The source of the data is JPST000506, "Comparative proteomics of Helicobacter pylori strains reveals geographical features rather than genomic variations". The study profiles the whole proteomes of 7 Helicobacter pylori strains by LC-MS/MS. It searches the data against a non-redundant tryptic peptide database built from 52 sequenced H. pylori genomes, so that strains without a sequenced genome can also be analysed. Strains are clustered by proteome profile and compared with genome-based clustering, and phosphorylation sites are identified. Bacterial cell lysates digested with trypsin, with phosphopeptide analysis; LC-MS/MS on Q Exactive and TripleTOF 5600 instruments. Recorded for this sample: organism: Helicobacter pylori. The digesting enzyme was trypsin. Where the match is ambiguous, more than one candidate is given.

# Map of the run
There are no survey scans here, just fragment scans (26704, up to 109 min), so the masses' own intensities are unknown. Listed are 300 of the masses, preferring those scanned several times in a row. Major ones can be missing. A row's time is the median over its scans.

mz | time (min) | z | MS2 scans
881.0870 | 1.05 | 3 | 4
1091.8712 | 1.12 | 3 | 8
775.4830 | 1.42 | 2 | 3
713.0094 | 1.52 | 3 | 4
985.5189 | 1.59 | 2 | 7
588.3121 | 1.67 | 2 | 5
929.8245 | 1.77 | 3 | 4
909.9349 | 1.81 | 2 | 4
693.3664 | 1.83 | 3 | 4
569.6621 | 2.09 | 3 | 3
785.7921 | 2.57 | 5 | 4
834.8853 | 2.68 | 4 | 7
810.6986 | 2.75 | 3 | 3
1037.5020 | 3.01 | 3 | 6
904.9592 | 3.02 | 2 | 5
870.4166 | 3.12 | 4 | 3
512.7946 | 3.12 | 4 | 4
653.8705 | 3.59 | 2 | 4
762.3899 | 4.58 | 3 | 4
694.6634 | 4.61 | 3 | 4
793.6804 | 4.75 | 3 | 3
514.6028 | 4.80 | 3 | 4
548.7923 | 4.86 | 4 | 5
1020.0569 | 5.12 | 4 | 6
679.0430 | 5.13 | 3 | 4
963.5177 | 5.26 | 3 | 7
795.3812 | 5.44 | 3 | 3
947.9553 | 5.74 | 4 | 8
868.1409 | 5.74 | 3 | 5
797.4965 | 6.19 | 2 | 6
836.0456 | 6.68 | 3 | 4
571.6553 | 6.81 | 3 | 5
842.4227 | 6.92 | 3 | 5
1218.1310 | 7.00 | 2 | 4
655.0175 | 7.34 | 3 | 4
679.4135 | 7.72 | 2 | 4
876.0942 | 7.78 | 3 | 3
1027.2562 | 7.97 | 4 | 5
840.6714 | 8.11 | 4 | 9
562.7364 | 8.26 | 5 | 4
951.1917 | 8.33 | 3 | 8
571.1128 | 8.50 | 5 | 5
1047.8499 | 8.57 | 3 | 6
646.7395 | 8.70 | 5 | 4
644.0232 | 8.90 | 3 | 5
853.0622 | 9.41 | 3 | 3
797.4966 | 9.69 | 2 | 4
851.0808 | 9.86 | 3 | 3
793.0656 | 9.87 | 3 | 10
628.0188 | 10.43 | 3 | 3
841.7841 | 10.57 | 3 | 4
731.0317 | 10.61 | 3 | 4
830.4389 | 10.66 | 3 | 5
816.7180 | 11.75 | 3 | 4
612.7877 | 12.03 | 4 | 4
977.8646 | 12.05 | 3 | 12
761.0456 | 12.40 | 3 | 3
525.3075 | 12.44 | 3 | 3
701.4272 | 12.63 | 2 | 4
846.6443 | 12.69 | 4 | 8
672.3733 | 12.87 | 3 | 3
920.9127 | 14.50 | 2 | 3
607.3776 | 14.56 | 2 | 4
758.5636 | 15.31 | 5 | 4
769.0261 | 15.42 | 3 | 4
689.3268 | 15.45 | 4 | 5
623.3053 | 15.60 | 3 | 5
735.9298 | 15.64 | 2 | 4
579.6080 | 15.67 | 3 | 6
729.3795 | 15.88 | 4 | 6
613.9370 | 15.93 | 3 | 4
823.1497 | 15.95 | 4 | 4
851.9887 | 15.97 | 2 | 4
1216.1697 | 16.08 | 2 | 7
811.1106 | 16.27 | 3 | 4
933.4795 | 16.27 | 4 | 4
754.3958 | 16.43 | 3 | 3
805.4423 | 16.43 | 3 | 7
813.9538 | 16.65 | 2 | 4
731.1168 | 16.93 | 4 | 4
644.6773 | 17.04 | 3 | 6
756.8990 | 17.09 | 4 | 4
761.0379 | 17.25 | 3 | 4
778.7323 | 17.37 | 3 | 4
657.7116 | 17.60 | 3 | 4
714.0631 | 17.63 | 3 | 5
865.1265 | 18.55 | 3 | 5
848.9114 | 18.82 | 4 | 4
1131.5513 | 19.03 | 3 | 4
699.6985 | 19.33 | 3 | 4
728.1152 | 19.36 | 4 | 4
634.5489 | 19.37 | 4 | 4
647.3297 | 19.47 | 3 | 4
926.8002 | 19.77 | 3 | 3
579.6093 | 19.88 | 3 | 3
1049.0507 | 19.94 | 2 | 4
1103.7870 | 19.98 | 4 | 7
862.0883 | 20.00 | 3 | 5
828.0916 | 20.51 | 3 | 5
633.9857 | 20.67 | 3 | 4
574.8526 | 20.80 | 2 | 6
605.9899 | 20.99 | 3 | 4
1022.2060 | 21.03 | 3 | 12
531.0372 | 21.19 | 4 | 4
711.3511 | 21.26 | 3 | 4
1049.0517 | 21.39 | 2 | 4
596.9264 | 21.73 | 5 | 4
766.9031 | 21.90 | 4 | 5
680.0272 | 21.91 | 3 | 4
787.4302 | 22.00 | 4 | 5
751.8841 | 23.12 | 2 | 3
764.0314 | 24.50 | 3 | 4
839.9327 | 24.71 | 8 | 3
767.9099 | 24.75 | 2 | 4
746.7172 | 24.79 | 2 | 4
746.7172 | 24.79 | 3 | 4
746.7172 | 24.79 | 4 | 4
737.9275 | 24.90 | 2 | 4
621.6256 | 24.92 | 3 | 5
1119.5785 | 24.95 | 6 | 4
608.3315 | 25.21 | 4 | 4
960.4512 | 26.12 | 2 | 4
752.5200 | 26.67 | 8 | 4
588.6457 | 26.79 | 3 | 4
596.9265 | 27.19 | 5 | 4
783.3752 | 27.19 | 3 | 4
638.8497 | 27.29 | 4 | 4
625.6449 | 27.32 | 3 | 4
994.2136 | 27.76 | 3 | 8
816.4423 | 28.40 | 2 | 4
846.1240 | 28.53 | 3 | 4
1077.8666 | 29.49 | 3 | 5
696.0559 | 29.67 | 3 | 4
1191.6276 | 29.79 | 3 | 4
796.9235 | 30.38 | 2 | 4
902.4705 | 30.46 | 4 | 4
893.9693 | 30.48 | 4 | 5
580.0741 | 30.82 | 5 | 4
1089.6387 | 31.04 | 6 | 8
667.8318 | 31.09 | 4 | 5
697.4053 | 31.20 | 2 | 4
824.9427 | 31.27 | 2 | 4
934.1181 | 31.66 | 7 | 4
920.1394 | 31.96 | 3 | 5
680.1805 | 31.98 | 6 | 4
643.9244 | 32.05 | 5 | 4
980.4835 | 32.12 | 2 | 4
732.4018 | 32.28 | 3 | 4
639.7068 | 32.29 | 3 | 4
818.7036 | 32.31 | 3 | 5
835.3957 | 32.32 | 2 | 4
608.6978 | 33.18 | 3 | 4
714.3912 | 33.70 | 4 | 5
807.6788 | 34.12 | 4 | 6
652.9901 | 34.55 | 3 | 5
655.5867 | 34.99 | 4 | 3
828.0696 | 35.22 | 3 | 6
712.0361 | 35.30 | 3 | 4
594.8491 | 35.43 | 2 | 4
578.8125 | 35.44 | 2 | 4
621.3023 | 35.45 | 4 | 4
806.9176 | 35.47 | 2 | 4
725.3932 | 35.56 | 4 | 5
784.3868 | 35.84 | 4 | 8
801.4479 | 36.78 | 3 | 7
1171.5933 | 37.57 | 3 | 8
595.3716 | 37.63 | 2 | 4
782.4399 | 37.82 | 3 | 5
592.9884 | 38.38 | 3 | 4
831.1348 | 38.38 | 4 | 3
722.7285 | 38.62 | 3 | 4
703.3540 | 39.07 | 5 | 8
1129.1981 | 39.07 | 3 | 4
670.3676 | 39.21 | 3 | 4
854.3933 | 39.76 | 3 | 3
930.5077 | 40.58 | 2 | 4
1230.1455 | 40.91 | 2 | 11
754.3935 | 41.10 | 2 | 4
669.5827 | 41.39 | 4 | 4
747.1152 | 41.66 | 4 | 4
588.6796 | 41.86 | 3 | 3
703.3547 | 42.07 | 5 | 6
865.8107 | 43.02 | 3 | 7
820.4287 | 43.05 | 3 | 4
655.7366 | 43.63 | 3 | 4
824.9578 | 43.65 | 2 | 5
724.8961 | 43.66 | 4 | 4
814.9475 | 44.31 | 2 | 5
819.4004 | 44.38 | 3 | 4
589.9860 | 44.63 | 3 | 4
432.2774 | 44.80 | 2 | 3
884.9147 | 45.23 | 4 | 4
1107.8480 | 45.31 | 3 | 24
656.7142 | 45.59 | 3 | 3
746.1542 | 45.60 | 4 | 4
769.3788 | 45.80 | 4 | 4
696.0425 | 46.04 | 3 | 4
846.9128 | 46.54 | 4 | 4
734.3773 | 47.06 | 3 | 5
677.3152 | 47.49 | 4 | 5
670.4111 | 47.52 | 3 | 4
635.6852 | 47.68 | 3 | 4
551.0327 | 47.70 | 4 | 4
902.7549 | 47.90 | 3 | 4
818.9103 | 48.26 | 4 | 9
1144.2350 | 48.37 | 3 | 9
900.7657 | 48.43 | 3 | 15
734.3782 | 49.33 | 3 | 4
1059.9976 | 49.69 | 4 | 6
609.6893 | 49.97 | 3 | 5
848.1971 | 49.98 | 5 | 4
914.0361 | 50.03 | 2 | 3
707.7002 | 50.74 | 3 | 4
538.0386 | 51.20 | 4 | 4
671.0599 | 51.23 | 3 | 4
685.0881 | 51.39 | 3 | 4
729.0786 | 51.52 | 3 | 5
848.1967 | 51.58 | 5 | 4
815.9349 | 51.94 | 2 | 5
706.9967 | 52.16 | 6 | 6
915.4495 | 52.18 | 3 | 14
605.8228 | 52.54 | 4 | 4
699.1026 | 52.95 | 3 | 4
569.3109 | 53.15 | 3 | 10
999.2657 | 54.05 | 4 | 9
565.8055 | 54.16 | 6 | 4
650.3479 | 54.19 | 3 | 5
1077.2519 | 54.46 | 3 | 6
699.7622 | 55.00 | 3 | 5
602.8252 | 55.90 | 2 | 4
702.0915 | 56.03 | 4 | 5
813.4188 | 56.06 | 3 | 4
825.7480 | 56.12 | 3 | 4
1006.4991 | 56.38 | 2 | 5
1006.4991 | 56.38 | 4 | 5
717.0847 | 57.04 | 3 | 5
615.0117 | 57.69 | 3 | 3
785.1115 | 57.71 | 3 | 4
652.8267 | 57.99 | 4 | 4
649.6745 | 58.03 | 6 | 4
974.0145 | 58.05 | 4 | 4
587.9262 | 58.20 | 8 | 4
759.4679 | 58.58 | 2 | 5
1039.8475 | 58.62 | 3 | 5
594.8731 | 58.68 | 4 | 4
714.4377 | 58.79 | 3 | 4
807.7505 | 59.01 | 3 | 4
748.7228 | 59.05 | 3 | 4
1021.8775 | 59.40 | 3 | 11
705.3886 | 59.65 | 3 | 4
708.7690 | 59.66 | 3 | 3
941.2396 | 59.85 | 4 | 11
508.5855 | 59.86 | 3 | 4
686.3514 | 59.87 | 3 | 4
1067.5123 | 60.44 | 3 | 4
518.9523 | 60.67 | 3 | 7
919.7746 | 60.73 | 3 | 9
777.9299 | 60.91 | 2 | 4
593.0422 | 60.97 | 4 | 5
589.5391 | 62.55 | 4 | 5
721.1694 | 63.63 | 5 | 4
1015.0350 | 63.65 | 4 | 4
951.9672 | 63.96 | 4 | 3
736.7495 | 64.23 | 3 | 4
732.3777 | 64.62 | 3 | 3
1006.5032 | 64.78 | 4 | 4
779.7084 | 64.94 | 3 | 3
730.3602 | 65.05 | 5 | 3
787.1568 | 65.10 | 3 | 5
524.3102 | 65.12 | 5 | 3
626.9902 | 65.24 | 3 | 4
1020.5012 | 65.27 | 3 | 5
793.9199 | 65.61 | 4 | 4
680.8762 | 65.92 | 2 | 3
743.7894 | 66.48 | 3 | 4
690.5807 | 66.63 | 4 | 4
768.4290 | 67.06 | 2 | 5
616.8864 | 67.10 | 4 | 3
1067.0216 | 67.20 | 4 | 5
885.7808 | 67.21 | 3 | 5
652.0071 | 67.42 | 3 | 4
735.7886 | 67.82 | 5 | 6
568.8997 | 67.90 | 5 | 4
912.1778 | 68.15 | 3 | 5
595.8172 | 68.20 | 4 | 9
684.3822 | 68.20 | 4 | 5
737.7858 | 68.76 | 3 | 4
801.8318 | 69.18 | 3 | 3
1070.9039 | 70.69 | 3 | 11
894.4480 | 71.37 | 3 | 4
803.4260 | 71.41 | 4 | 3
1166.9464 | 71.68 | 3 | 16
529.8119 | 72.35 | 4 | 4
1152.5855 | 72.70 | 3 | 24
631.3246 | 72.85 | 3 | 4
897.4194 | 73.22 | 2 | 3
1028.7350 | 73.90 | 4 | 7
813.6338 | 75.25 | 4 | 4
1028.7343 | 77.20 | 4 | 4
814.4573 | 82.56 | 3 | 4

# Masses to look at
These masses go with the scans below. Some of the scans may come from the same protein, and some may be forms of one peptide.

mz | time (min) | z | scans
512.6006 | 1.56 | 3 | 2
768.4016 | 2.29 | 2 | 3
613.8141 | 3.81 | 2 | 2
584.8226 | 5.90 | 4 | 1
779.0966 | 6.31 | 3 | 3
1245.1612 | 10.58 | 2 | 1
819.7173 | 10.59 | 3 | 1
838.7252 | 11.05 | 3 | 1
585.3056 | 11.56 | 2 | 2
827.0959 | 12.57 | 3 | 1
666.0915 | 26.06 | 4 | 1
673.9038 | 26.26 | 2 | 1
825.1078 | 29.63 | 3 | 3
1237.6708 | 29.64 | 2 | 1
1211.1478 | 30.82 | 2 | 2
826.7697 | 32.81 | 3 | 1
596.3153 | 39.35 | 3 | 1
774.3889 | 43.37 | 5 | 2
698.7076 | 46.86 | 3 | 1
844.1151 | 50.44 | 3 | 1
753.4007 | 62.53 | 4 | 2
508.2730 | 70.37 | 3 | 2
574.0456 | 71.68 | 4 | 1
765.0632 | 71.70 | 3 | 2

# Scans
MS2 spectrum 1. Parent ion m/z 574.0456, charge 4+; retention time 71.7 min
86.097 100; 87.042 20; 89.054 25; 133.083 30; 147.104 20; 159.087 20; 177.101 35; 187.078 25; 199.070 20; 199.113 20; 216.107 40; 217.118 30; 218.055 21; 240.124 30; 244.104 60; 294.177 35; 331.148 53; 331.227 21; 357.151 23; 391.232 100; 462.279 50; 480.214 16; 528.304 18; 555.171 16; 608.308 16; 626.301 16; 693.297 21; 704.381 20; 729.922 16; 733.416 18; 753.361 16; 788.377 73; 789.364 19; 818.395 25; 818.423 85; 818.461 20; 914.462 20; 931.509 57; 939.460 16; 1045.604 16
Peptide: GWFQSSLLIGC(cam)ILNNQAPFK
Estimated probability: 45%
Other candidates: GWFQSSLLLGC(cam)ILNNQAPFK, probability 45%
The sequence fits with Ile and with Leu.
From: a variant or close relative of Isoleucine--tRNA ligase (ileS, P56456)
Labelled peaks under the best match:
294.177: y2
391.232: y3
462.279: y4
704.381: y6
818.423: y7
931.509: y8
244.104: b2
693.297: b6
914.462: y8-NH3
788.377: b7-H2O
789.364: b7-NH3
216.107: a2
331.148: internal-IGC(cam)
357.151: internal-NNQ
86.097: Imm-L/I

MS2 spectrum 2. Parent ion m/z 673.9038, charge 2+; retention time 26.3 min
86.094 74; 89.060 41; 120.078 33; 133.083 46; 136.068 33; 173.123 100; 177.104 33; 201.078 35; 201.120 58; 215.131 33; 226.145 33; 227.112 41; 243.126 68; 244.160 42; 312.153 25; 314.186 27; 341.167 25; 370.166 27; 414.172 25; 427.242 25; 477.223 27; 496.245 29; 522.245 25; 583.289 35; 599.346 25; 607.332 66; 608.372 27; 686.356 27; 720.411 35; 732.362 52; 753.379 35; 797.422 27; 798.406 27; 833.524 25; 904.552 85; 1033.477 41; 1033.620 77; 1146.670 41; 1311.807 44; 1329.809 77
Peptide: SLLEALLVYTPK
Estimated probability: 99%
From: ATP-dependent DNA helicase RecG (recG, O26051)
Labelled peaks:
244.160: y2
607.332: y5
720.411: y6
833.524: y7
904.552: y8
1033.620: y9
1146.670: y10
201.120: b2
173.123: a2
86.094: Imm-L/I

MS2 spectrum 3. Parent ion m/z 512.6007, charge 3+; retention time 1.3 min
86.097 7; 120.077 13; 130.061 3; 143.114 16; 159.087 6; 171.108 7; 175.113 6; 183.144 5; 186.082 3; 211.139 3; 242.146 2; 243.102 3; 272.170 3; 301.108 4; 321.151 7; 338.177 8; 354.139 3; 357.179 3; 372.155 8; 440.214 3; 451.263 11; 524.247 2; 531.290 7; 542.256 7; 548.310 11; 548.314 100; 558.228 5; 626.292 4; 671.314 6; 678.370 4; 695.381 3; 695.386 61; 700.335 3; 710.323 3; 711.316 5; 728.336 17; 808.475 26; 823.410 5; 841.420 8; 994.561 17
Peptide: GIADGQWLFPIYR
Estimated probability: 99%
From: Outer membrane beta-barrel protein HofC (EC574_07940, A0A438TN65)
Labelled peaks:
175.113: y1
338.177: y2
451.263: y3
548.314: y4
695.386: y5
808.475: y6
994.561: y7
171.108: b2
242.146: b3
357.179: b4
542.256: b6
728.336: b7
841.420: b8
321.151: y2-NH3
531.290: y4-NH3
678.370: y5-NH3
524.247: b6-H2O
710.323: b7-H2O
711.316: b7-NH3
823.410: b8-H2O
143.114: a2
700.335: a7
301.108: internal-DGQ
372.155: internal-ADGQ
86.097: Imm-L/I

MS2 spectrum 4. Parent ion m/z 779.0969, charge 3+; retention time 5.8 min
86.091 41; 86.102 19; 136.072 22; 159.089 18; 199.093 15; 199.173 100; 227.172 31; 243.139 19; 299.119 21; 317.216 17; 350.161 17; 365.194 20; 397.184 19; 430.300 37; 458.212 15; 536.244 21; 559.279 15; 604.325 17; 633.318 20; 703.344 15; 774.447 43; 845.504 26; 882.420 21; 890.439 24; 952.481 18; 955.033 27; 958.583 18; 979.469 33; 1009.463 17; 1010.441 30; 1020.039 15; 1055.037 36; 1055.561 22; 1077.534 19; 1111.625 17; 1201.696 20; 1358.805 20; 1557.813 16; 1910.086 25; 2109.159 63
Peptide: IIAETGAGQHGVATAIAC(cam)ALLGLK
Estimated probability: 90%
From: a variant or close relative of Tryptophan synthase beta chain (trpB, P56142)
Labelled peaks:
317.216: y3
430.300: y4
774.447: y7
845.504: y8
958.583: y9
1201.696: y12
955.033: y20^2+
2109.159: y22
1055.037: y22^2+
1111.625: y23^2+
227.172: b2
559.279: b12-NH3^2+
199.173: a2
365.194: internal-HGVA

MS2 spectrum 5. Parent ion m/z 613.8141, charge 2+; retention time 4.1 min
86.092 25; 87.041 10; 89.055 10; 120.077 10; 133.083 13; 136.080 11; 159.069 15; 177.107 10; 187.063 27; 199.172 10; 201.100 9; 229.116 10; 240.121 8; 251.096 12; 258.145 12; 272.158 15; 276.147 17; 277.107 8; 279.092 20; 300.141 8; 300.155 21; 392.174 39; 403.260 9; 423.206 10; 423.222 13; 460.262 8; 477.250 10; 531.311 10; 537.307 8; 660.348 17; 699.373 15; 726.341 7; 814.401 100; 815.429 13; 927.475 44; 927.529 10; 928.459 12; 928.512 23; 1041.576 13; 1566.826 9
Peptide: DALIDYLFEK
Estimated probability: 99%
From: DUF3240 domain-containing protein (HPATCC43504_01160, A0AAD1DB54)
Labelled peaks:
276.147: y2
423.222: y3
699.373: y5
814.401: y6
927.475: y7
300.155: b3
258.145: y2-H2O
272.158: a3
392.174: internal-IDY

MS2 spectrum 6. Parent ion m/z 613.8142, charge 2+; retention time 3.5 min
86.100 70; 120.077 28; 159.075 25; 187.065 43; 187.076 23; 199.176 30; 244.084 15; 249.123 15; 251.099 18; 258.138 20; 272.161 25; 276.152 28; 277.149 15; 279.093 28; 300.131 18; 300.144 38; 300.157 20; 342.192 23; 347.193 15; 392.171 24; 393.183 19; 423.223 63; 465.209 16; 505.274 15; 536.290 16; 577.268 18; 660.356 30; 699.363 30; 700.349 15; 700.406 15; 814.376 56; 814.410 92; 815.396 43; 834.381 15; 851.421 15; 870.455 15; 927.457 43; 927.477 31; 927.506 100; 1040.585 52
The same precursor as scan 5. Shared peaks include scan 5's b3, y2, y3, y5, y6 and y7.
Peptide: DALIDYLFEK
Estimated probability: 99%
From: DUF3240 domain-containing protein (HPATCC43504_01160, A0AAD1DB54)
Labelled peaks:
276.152: y2
423.223: y3
536.290: y4
699.363: y5
814.410: y6
927.477: y7
1040.585: y8
187.076: b2
300.157: b3
258.138: y2-H2O
159.075: a2
272.161: a3

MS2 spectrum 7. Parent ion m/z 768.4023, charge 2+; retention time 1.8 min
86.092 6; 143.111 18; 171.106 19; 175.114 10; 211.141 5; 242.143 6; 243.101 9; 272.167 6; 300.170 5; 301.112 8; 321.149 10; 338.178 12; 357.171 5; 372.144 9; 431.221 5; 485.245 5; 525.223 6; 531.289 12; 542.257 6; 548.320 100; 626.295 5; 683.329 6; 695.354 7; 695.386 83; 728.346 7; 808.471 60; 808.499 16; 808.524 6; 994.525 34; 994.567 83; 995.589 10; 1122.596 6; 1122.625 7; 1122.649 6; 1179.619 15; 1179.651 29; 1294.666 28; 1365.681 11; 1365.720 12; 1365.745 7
The same neutral mass as scan 3, in a different charge state. Recurring here: that scan's b6, b7, y1, y2, y4, y5, y6 and y7.
Peptide: GIADGQWLFPIYR
Estimated probability: 99%
From: Outer membrane beta-barrel protein HofC (EC574_07940, A0A438TN65)
Labelled peaks:
175.114: y1
338.178: y2
548.320: y4
695.386: y5
808.471: y6
994.567: y7
1122.596: y8
1179.619: y9
1294.666: y10
1365.681: y11
683.329: y11^2+
171.106: b2
242.143: b3
357.171: b4
542.257: b6
728.346: b7
321.149: y2-NH3
531.289: y4-NH3
525.223: b6-NH3
143.111: a2
211.141: internal-PI
300.170: internal-WL
301.112: internal-DGQ
372.144: internal-ADGQ
485.245: internal-GQWL

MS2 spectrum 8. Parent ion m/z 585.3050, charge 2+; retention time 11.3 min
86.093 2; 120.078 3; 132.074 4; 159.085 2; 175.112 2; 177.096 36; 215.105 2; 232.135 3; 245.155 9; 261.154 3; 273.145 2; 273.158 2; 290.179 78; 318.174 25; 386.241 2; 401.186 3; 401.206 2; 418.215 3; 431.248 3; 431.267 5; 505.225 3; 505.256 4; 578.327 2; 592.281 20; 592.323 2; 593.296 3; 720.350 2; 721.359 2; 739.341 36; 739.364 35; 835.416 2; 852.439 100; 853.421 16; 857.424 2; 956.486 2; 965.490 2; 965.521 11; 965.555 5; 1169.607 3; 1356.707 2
Peptide: (cam)-FLLFSSWGR
Estimated probability: 85%
From: Outer membrane beta-barrel protein HofC (EC574_07940, A0A438TN65)
Labelled peaks:
175.112: y1
232.135: y2
418.215: y3
505.256: y4
592.281: y5
739.341: y6
852.439: y7
965.521: y8
318.174: b2
431.267: b3
578.327: b4
215.105: y2-NH3
401.186: y3-NH3
721.359: y6-H2O
835.416: y7-NH3
177.096: a1
290.179: a2
1169.607: precursor
261.154: internal-LF
86.093: Imm-L/I
120.078: Imm-F

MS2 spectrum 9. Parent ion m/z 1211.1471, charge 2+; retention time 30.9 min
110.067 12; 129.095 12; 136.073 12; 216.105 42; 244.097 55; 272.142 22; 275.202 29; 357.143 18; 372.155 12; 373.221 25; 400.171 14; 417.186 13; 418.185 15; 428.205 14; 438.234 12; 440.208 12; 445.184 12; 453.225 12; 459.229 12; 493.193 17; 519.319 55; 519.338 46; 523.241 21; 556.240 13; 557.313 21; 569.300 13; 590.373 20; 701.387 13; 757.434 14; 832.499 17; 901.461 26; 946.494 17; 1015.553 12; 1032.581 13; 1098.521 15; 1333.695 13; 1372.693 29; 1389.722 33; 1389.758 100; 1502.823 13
Peptide: GWFQSSLLIGC(cam)ILNNQAPFKK
Estimated probability: 45%
Other candidates: GWFQSSLLLGC(cam)ILNNQAPFKK, probability 45%
The sequence fits with Ile and with Leu.
From: a variant or close relative of Isoleucine--tRNA ligase (ileS, P56456)
Labelled peaks under the best match:
275.202: y2
519.338: y4
590.373: y5
832.499: y7
946.494: y8
1389.722: y12
1502.823: y13
1032.581: b9
701.387: y6-NH3
1372.693: y12-NH3
901.461: b8-H2O
1015.553: b9-NH3
216.105: a2
373.221: internal-PFK

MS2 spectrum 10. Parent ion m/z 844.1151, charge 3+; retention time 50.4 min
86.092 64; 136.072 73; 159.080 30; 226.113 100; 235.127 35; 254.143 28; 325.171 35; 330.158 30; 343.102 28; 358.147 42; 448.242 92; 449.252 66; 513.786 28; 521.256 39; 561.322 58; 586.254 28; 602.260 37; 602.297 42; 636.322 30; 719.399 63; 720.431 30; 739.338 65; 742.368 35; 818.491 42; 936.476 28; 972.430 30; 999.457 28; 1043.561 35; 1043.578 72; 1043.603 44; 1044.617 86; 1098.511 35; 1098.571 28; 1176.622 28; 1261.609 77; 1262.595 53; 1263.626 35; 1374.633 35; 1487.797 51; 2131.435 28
Peptide: (cam)-NWMIHPYVYLIPQVGTLPGFK
Estimated probability: 60%
From: a variant or close relative of Outer membrane beta-barrel protein HofC (EC574_07940, A0A438TN65), if the peptide is right
Labelled peaks:
448.242: y4
561.322: y5
719.399: y7
818.491: y8
1043.578: y10
358.147: b2
602.260: b4
739.338: b5
999.457: b7
1098.511: b8
1261.609: b9
1374.633: b10
1487.797: b11
513.786: y10-NH3^2+
330.158: a2
226.113: internal-PQ
136.072: Imm-Y
1262.595: b9 isotope

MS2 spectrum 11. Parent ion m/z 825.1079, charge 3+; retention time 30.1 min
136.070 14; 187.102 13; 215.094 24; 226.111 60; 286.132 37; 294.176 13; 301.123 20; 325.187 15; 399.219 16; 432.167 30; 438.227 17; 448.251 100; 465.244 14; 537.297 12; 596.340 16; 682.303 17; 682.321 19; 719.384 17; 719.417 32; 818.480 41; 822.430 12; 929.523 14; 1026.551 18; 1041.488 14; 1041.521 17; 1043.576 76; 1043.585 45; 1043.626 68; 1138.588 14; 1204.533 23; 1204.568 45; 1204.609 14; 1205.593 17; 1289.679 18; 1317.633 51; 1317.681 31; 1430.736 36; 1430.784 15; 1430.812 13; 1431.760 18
Peptide: NWMIHPYVYLIPQVGTLPGFK
Estimated probability: 99%
From: a variant or close relative of Outer membrane beta-barrel protein HofC (EC574_07940, A0A438TN65)
Labelled peaks:
294.176: y2
448.251: y4
719.417: y7
818.480: y8
1043.585: y10
301.123: b2
432.167: b3
682.321: b5
1041.488: b8
1204.568: b9
1317.633: b10
1430.736: b11
929.523: y9-NH3
465.244: y9-NH3^2+
1026.551: y10-NH3
325.187: internal-PQV
596.340: internal-PQVGTL
1431.760: b11 isotope

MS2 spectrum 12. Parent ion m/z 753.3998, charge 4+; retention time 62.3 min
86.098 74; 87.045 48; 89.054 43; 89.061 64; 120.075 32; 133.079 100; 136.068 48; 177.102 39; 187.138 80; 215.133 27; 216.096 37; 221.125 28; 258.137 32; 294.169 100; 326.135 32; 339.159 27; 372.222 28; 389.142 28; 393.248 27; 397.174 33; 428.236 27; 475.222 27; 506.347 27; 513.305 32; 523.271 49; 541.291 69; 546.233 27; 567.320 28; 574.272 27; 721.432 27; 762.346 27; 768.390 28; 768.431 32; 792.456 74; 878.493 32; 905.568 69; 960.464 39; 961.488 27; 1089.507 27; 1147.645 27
Peptide: TLPSVTGVLNQYNEIAYNQLATNIVFK
Estimated probability: 90%
From: Multidrug transporter (BB406_02695, A0A083YGM0)
Labelled peaks:
393.248: y3
506.347: y4
721.432: y6
792.456: y7
905.568: y8
1147.645: y10
215.133: b2
187.138: a2
541.291: internal-PSVTGV
86.098: Imm-L/I

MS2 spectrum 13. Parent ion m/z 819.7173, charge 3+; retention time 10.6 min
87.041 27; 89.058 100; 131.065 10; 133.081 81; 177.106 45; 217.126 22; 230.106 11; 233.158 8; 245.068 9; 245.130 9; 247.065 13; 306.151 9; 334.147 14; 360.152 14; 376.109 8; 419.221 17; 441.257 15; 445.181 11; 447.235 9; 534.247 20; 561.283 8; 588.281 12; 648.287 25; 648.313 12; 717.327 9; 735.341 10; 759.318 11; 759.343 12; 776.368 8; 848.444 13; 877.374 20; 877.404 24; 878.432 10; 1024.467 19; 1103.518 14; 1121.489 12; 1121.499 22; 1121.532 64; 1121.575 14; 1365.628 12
Peptide: ATTQWFILMDEPFTQNDGSQK
Estimated probability: 99%
From: a variant or close relative of Isoleucine--tRNA ligase (ileS, P56456)
Labelled peaks:
419.221: y4
534.247: y5
648.287: y6
776.368: y7
877.404: y8
1024.467: y9
1121.532: y10
561.283: y10^2+
1365.628: y12
588.281: b5
735.341: b6
848.444: b7
759.318: y7-NH3
1103.518: y10-H2O
717.327: b6-H2O
447.235: internal-WFI

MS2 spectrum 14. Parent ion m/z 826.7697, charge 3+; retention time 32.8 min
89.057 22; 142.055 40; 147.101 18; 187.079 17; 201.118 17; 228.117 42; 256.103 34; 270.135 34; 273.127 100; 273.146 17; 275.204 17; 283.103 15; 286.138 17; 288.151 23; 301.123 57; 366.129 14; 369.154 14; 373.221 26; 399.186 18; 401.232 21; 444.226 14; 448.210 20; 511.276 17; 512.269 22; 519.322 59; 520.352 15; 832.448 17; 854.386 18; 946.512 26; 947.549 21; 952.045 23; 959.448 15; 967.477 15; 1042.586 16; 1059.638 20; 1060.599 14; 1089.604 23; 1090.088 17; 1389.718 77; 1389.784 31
Peptide: (cam)-GWFQSSLLLGC(cam)ILNNQAPFKK
Estimated probability: 25%
Other candidates: (cam)-GWFQSSLLIGC(cam)ILNNQAPFKK, probability 15%
The sequence fits with Ile and with Leu.
From: a variant or close relative of Isoleucine--tRNA ligase (ileS, P56456), if the peptide is right
Labelled peaks under the best match:
275.204: y2
519.322: y4
832.448: y7
946.512: y8
1389.718: y12
952.045: y17^2+
301.123: b2
448.210: b3
1089.604: b9
1042.586: y9-NH3
959.448: b8-NH3
273.127: a2
201.118: internal-SL
288.151: internal-SSL
373.221: internal-PFK
401.232: internal-SSLL
444.226: internal-LLGC(cam)

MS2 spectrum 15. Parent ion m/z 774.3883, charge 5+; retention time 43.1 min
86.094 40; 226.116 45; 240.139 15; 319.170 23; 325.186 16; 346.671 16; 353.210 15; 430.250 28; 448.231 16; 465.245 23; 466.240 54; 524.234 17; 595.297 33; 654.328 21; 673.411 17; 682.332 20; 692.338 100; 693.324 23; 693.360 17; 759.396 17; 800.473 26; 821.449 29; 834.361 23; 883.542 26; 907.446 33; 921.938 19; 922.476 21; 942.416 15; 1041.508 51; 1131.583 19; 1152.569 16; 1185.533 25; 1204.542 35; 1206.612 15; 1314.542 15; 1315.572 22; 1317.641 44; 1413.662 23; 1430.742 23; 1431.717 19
Relative to scan 11, this peptide measures about 1394.60 Da heavier. Recurring here: scan 11's b5, b8, b9, b10 and b11.
Peptide: NWMIHPYVYLIPQVGTLPGFKVEYDTNPEFSGR
Estimated probability: 90%
From: a variant or close relative of Outer membrane beta-barrel protein HofC (EC574_07940, A0A438TN65)
Labelled peaks:
319.170: y3
466.240: y4
595.297: y5
692.338: y6
346.671: y6^2+
907.446: y8
1185.533: y10
1314.542: y11
1413.662: y12
921.938: y16^2+
682.332: b5
942.416: b7
1041.508: b8
1204.542: b9
1317.641: b10
1430.742: b11
448.231: y4-H2O
654.328: a5
226.116: internal-PQ
325.186: internal-PQV
430.250: internal-PGFK
86.094: Imm-L/I

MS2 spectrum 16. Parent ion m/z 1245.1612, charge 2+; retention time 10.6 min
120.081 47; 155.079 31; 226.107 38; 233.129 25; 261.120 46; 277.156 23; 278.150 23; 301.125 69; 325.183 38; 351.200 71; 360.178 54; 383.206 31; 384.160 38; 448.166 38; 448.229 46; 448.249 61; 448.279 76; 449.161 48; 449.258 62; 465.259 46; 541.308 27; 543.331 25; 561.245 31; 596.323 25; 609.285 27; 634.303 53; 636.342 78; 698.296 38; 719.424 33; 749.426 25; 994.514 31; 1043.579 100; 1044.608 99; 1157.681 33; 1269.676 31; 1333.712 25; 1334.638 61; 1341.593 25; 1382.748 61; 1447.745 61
Compared with scan 11, the neutral mass is about 16.01 Da heavier. Recurring here: scan 11's b2, y4, y7 and y10. Moved by the same mass: scan 11's b3 to 448.166.
Peptide: NWM(ox)IHPYVYLIPQVGTLPGFK
Estimated probability: 90%
From: a variant or close relative of Outer membrane beta-barrel protein HofC (EC574_07940, A0A438TN65)
Labelled peaks:
351.200: y3
448.249: y4
719.424: y7
1043.579: y10
301.125: b2
448.166: b3
561.245: b4
698.296: b5
277.156: y2-NH3
384.160: b3-CH4SO
634.303: b5-CH4SO
325.183: internal-PQV
636.342: internal-PYVYL
749.426: internal-PYVYLI
120.081: Imm-F

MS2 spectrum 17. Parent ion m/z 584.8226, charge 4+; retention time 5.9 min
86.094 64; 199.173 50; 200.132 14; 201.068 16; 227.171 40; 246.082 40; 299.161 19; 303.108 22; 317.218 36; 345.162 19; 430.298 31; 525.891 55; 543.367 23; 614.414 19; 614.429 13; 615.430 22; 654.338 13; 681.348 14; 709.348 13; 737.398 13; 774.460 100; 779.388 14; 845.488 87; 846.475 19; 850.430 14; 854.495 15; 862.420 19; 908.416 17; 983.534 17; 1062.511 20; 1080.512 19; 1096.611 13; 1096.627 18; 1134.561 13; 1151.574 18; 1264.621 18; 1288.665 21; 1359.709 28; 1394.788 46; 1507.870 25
Peptide: IIAETGAGQHGVATAIAC(cam)ALLGLK selected as M+1
Estimated probability: 85%
From: a variant or close relative of Tryptophan synthase beta chain (trpB, P56142)
Labelled peaks:
317.218: y3
430.298: y4
543.367: y5
614.429: y6
774.460: y7
845.488: y8
227.171: b2
1134.561: b12
1288.665: b14-H2O
1359.709: b15-H2O
737.398: b16-NH3^2+
199.173: a2
303.108: internal-AC(cam)A
345.162: internal-IAC(cam)
86.094: Imm-L/I
615.430: y6 isotope

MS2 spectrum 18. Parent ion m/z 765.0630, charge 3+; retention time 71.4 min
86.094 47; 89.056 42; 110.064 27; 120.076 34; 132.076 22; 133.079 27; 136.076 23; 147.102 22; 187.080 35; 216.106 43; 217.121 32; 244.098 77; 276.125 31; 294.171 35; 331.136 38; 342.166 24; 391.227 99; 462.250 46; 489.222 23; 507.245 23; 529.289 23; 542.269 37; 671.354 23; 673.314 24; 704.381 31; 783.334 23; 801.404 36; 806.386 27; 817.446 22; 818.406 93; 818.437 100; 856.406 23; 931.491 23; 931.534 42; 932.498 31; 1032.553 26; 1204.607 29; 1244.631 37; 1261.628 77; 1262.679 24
Peptide: GWFQSSLLIGC(cam)ILNNQAPFK
Estimated probability: 45%
Other candidates: GWFQSSLLLGC(cam)ILNNQAPFK, probability 45%
The sequence fits with Ile and with Leu.
From: a variant or close relative of Isoleucine--tRNA ligase (ileS, P56456)
Labelled peaks under the best match:
294.171: y2
391.227: y3
462.250: y4
704.381: y6
818.406: y7
931.491: y8
1204.607: y10
1261.628: y11
244.098: b2
806.386: b7
1032.553: b9
801.404: y7-NH3
1244.631: y11-NH3
216.106: a2
331.136: internal-IGC(cam)
86.094: Imm-L/I

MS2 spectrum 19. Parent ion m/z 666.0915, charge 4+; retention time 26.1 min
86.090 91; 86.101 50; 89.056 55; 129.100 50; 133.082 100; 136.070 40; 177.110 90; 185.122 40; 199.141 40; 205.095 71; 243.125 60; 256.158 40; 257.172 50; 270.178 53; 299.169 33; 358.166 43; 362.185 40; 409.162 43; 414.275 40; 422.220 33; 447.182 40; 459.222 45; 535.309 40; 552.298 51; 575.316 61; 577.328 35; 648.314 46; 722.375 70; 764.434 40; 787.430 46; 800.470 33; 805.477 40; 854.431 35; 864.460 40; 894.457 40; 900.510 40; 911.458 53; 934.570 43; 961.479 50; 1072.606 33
Peptide: LAALGVVDSEITHEFNANDLEYLK
Estimated probability: 60%
From: a variant or close relative of Isoleucine--tRNA ligase (ileS, P56456), if the peptide is right
Labelled peaks:
552.298: y4
894.457: y7
185.122: b2
256.158: b3
129.100: y1-H2O

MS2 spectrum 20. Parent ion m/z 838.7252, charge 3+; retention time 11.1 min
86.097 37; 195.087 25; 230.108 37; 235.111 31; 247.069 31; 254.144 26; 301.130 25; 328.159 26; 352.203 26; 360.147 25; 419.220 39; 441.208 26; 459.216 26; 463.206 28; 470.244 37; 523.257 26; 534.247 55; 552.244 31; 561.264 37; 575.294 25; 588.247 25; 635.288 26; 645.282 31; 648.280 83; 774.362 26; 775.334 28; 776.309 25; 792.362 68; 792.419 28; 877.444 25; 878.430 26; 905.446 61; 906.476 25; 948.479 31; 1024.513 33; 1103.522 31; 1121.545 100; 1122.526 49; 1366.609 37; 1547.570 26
Peptide: (cam)-ATTQWFILMDEPFTQNDGSQK
Estimated probability: 35%
From: a variant or close relative of Isoleucine--tRNA ligase (ileS, P56456), if the peptide is right
Labelled peaks:
419.220: y4
534.247: y5
648.280: y6
1121.545: y10
561.264: y10^2+
230.108: b2
459.216: b4
645.282: b5
792.362: b6
905.446: b7
1103.522: y10-H2O
552.244: y10-H2O^2+
441.208: b4-H2O
774.362: b6-H2O
775.334: b6-NH3
877.444: a7
247.069: internal-MD
575.294: internal-QWFI
86.097: Imm-L/I

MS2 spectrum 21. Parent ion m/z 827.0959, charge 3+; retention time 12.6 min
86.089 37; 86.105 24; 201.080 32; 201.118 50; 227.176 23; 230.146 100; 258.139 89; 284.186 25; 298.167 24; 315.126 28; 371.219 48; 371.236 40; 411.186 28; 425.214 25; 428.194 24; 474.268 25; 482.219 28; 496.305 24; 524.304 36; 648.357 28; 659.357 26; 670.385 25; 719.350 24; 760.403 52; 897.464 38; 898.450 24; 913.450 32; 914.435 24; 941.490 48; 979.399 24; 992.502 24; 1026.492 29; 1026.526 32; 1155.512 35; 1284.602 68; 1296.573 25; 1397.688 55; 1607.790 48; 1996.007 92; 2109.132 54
Peptide: (cam)-SLLLGLMSPIIEEEHTGQAEVR
Estimated probability: 30%
Other candidates: (cam)-SILLGLMSPIIEEEHTGQAEVR, probability 30%
The sequence fits with Ile and with Leu.
From: Translation initiation factor IF-2 (infB, P55972), if the peptide is right
Labelled peaks under the best match:
474.268: y4
659.357: y6
760.403: y7
897.464: y8
1026.492: y9
1155.512: y10
1284.602: y11
1397.688: y12
1607.790: y14
913.450: y16^2+
1996.007: y18
2109.132: y19
258.139: b2
371.236: b3
230.146: a2
227.176: internal-LL

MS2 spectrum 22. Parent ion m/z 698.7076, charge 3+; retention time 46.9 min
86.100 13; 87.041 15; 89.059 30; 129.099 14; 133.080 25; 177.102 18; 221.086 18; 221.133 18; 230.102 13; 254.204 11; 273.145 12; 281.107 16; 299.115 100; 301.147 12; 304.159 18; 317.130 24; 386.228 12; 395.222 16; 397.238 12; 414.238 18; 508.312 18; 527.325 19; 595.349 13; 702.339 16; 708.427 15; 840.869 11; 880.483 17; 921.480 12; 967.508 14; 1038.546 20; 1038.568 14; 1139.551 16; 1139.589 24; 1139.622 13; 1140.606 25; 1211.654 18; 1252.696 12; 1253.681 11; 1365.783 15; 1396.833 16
Peptide: not identified

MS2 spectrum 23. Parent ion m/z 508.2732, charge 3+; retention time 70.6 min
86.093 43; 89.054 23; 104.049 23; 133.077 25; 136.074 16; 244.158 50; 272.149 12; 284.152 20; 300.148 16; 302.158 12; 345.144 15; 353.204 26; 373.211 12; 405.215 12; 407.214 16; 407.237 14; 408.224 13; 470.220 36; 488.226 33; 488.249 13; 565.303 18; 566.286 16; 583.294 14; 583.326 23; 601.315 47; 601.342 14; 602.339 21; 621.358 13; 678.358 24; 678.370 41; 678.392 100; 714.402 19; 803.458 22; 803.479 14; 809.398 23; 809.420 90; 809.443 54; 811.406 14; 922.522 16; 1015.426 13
Peptide: STLADIIMGLTYPK
Estimated probability: 99%
From: Multidrug transporter (BB406_02695, A0A083YGM0)
Labelled peaks:
244.158: y2
407.237: y3
621.358: y5
678.392: y6
809.420: y7
405.215: y7^2+
922.522: y8
373.211: b4
488.226: b5
601.315: b6
714.402: b7
602.339: y11-H2O^2+
284.152: b3-H2O
470.220: b5-H2O
583.294: b6-H2O
302.158: internal-IMG
136.074: Imm-Y

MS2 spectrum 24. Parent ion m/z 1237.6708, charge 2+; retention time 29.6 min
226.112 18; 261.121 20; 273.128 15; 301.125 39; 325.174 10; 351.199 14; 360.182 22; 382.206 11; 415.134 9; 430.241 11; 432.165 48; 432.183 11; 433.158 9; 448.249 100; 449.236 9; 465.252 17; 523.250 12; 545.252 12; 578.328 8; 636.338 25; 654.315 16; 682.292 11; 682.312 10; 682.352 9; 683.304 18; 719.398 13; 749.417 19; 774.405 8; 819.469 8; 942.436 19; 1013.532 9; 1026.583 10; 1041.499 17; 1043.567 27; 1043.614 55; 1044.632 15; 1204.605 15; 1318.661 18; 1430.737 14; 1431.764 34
Peptide: NWMIHPYVYLIPEVGTLPGFK
Estimated probability: 90%
From: a variant or close relative of Outer membrane beta-barrel protein HofC (EC574_07940, A0A438TN65)
Labelled peaks:
351.199: y3
448.249: y4
719.398: y7
301.125: b2
432.165: b3
545.252: b4
682.312: b5
942.436: b7
1041.499: b8
1204.605: b9
1430.737: b11
430.241: y4-H2O
1026.583: y10-H2O
1013.532: y18-NH3^2+
415.134: b3-NH3
273.128: a2
654.315: a5
261.121: internal-PY
523.250: internal-PYVY
636.338: internal-PYVYL
749.417: internal-PYVYLI

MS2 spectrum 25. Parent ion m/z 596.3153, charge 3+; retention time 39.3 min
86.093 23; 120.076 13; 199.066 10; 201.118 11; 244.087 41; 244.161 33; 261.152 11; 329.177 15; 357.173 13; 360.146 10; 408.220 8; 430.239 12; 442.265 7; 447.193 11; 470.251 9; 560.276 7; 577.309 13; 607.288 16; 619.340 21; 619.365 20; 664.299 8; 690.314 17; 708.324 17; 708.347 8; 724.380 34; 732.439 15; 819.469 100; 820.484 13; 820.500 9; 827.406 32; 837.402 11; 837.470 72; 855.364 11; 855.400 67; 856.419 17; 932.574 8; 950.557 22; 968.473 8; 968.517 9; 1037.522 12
Peptide: SSRFETFISIMDILK
Estimated probability: 90%
From: Biopolymer transport protein ExbD (exbD, A0AB37UZH4)
Labelled peaks:
619.340: y5
732.439: y6
819.469: y7
932.574: y8
607.288: b5
708.324: b6
855.400: b7
968.473: b8
690.314: b6-H2O
837.402: b7-H2O
1037.522: b9-H2O
827.406: a7
447.193: internal-SIMD
820.484: y7 isotope

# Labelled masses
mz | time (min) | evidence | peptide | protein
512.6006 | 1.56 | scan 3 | GIADGQWLFPIYR | Outer membrane beta-barrel protein HofC (A0A438TN65)
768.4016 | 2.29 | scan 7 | GIADGQWLFPIYR | Outer membrane beta-barrel protein HofC (A0A438TN65)
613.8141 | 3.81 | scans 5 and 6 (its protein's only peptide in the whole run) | DALIDYLFEK | DUF3240 domain-containing protein (A0AAD1DB54) (rests on one peptide)
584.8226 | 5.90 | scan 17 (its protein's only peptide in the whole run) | IIAETGAGQHGVATAIAC(cam)ALLGLK selected as M+1 | a variant or close relative of trpB (rests on one peptide)
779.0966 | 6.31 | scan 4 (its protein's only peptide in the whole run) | IIAETGAGQHGVATAIAC(cam)ALLGLK | a variant or close relative of trpB (rests on one peptide)
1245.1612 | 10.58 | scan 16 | NWM(ox)IHPYVYLIPQVGTLPGFK | a variant or close relative of Outer membrane beta-barrel protein HofC (A0A438TN65)
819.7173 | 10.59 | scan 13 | ATTQWFILMDEPFTQNDGSQK | a variant or close relative of ileS
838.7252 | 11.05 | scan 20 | (cam)-ATTQWFILMDEPFTQNDGSQK (only a guess) | a variant or close relative of ileS, if the peptide is right
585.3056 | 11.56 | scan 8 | (cam)-FLLFSSWGR | Outer membrane beta-barrel protein HofC (A0A438TN65)
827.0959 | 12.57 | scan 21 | (cam)-SLLLGLMSPIIEEEHTGQAEVR (only a guess) | infB, if the peptide is right
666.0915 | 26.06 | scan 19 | LAALGVVDSEITHEFNANDLEYLK (uncertain) | a variant or close relative of ileS, if the peptide is right
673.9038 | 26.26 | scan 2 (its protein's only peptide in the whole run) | SLLEALLVYTPK | recG (rests on one peptide)
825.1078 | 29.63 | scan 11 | NWMIHPYVYLIPQVGTLPGFK | a variant or close relative of Outer membrane beta-barrel protein HofC (A0A438TN65)
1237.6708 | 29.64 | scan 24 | NWMIHPYVYLIPEVGTLPGFK | a variant or close relative of Outer membrane beta-barrel protein HofC (A0A438TN65)
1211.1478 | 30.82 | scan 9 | GWFQSSLLIGC(cam)ILNNQAPFKK (I or L uncertain) | a variant or close relative of ileS
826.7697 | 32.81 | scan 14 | (cam)-GWFQSSLLLGC(cam)ILNNQAPFKK (only a guess) | a variant or close relative of ileS, if the peptide is right
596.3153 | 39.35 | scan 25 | SSRFETFISIMDILK | exbD
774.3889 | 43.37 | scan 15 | NWMIHPYVYLIPQVGTLPGFKVEYDTNPEFSGR | a variant or close relative of Outer membrane beta-barrel protein HofC (A0A438TN65)
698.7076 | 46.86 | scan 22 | unassigned | -
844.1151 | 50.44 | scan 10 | (cam)-NWMIHPYVYLIPQVGTLPGFK (uncertain) | a variant or close relative of Outer membrane beta-barrel protein HofC (A0A438TN65), if the peptide is right
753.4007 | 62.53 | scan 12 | TLPSVTGVLNQYNEIAYNQLATNIVFK | Multidrug transporter (A0A083YGM0)
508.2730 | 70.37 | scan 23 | STLADIIMGLTYPK | Multidrug transporter (A0A083YGM0)
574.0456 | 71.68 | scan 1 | GWFQSSLLIGC(cam)ILNNQAPFK (I or L uncertain) | a variant or close relative of ileS
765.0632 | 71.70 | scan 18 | GWFQSSLLIGC(cam)ILNNQAPFK (I or L uncertain) | a variant or close relative of ileS

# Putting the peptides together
- Scans 1, 9, 13 and 18: 3 peptides of Isoleucine--tRNA ligase (ileS, P56456) or of its close relatives. Scans 14, 19 and 20 may belong here too.
- Scans 3, 7, 8, 11, 15, 16 and 24: 5 peptides of Outer membrane beta-barrel protein HofC (EC574_07940, A0A438TN65) or of its close relatives. Scan 10 may belong here too.
- Scans 12 and 23: 2 peptides of Multidrug transporter (BB406_02695, A0A083YGM0). These scans cover residues 319-345 and 405-418 of its 578 residues.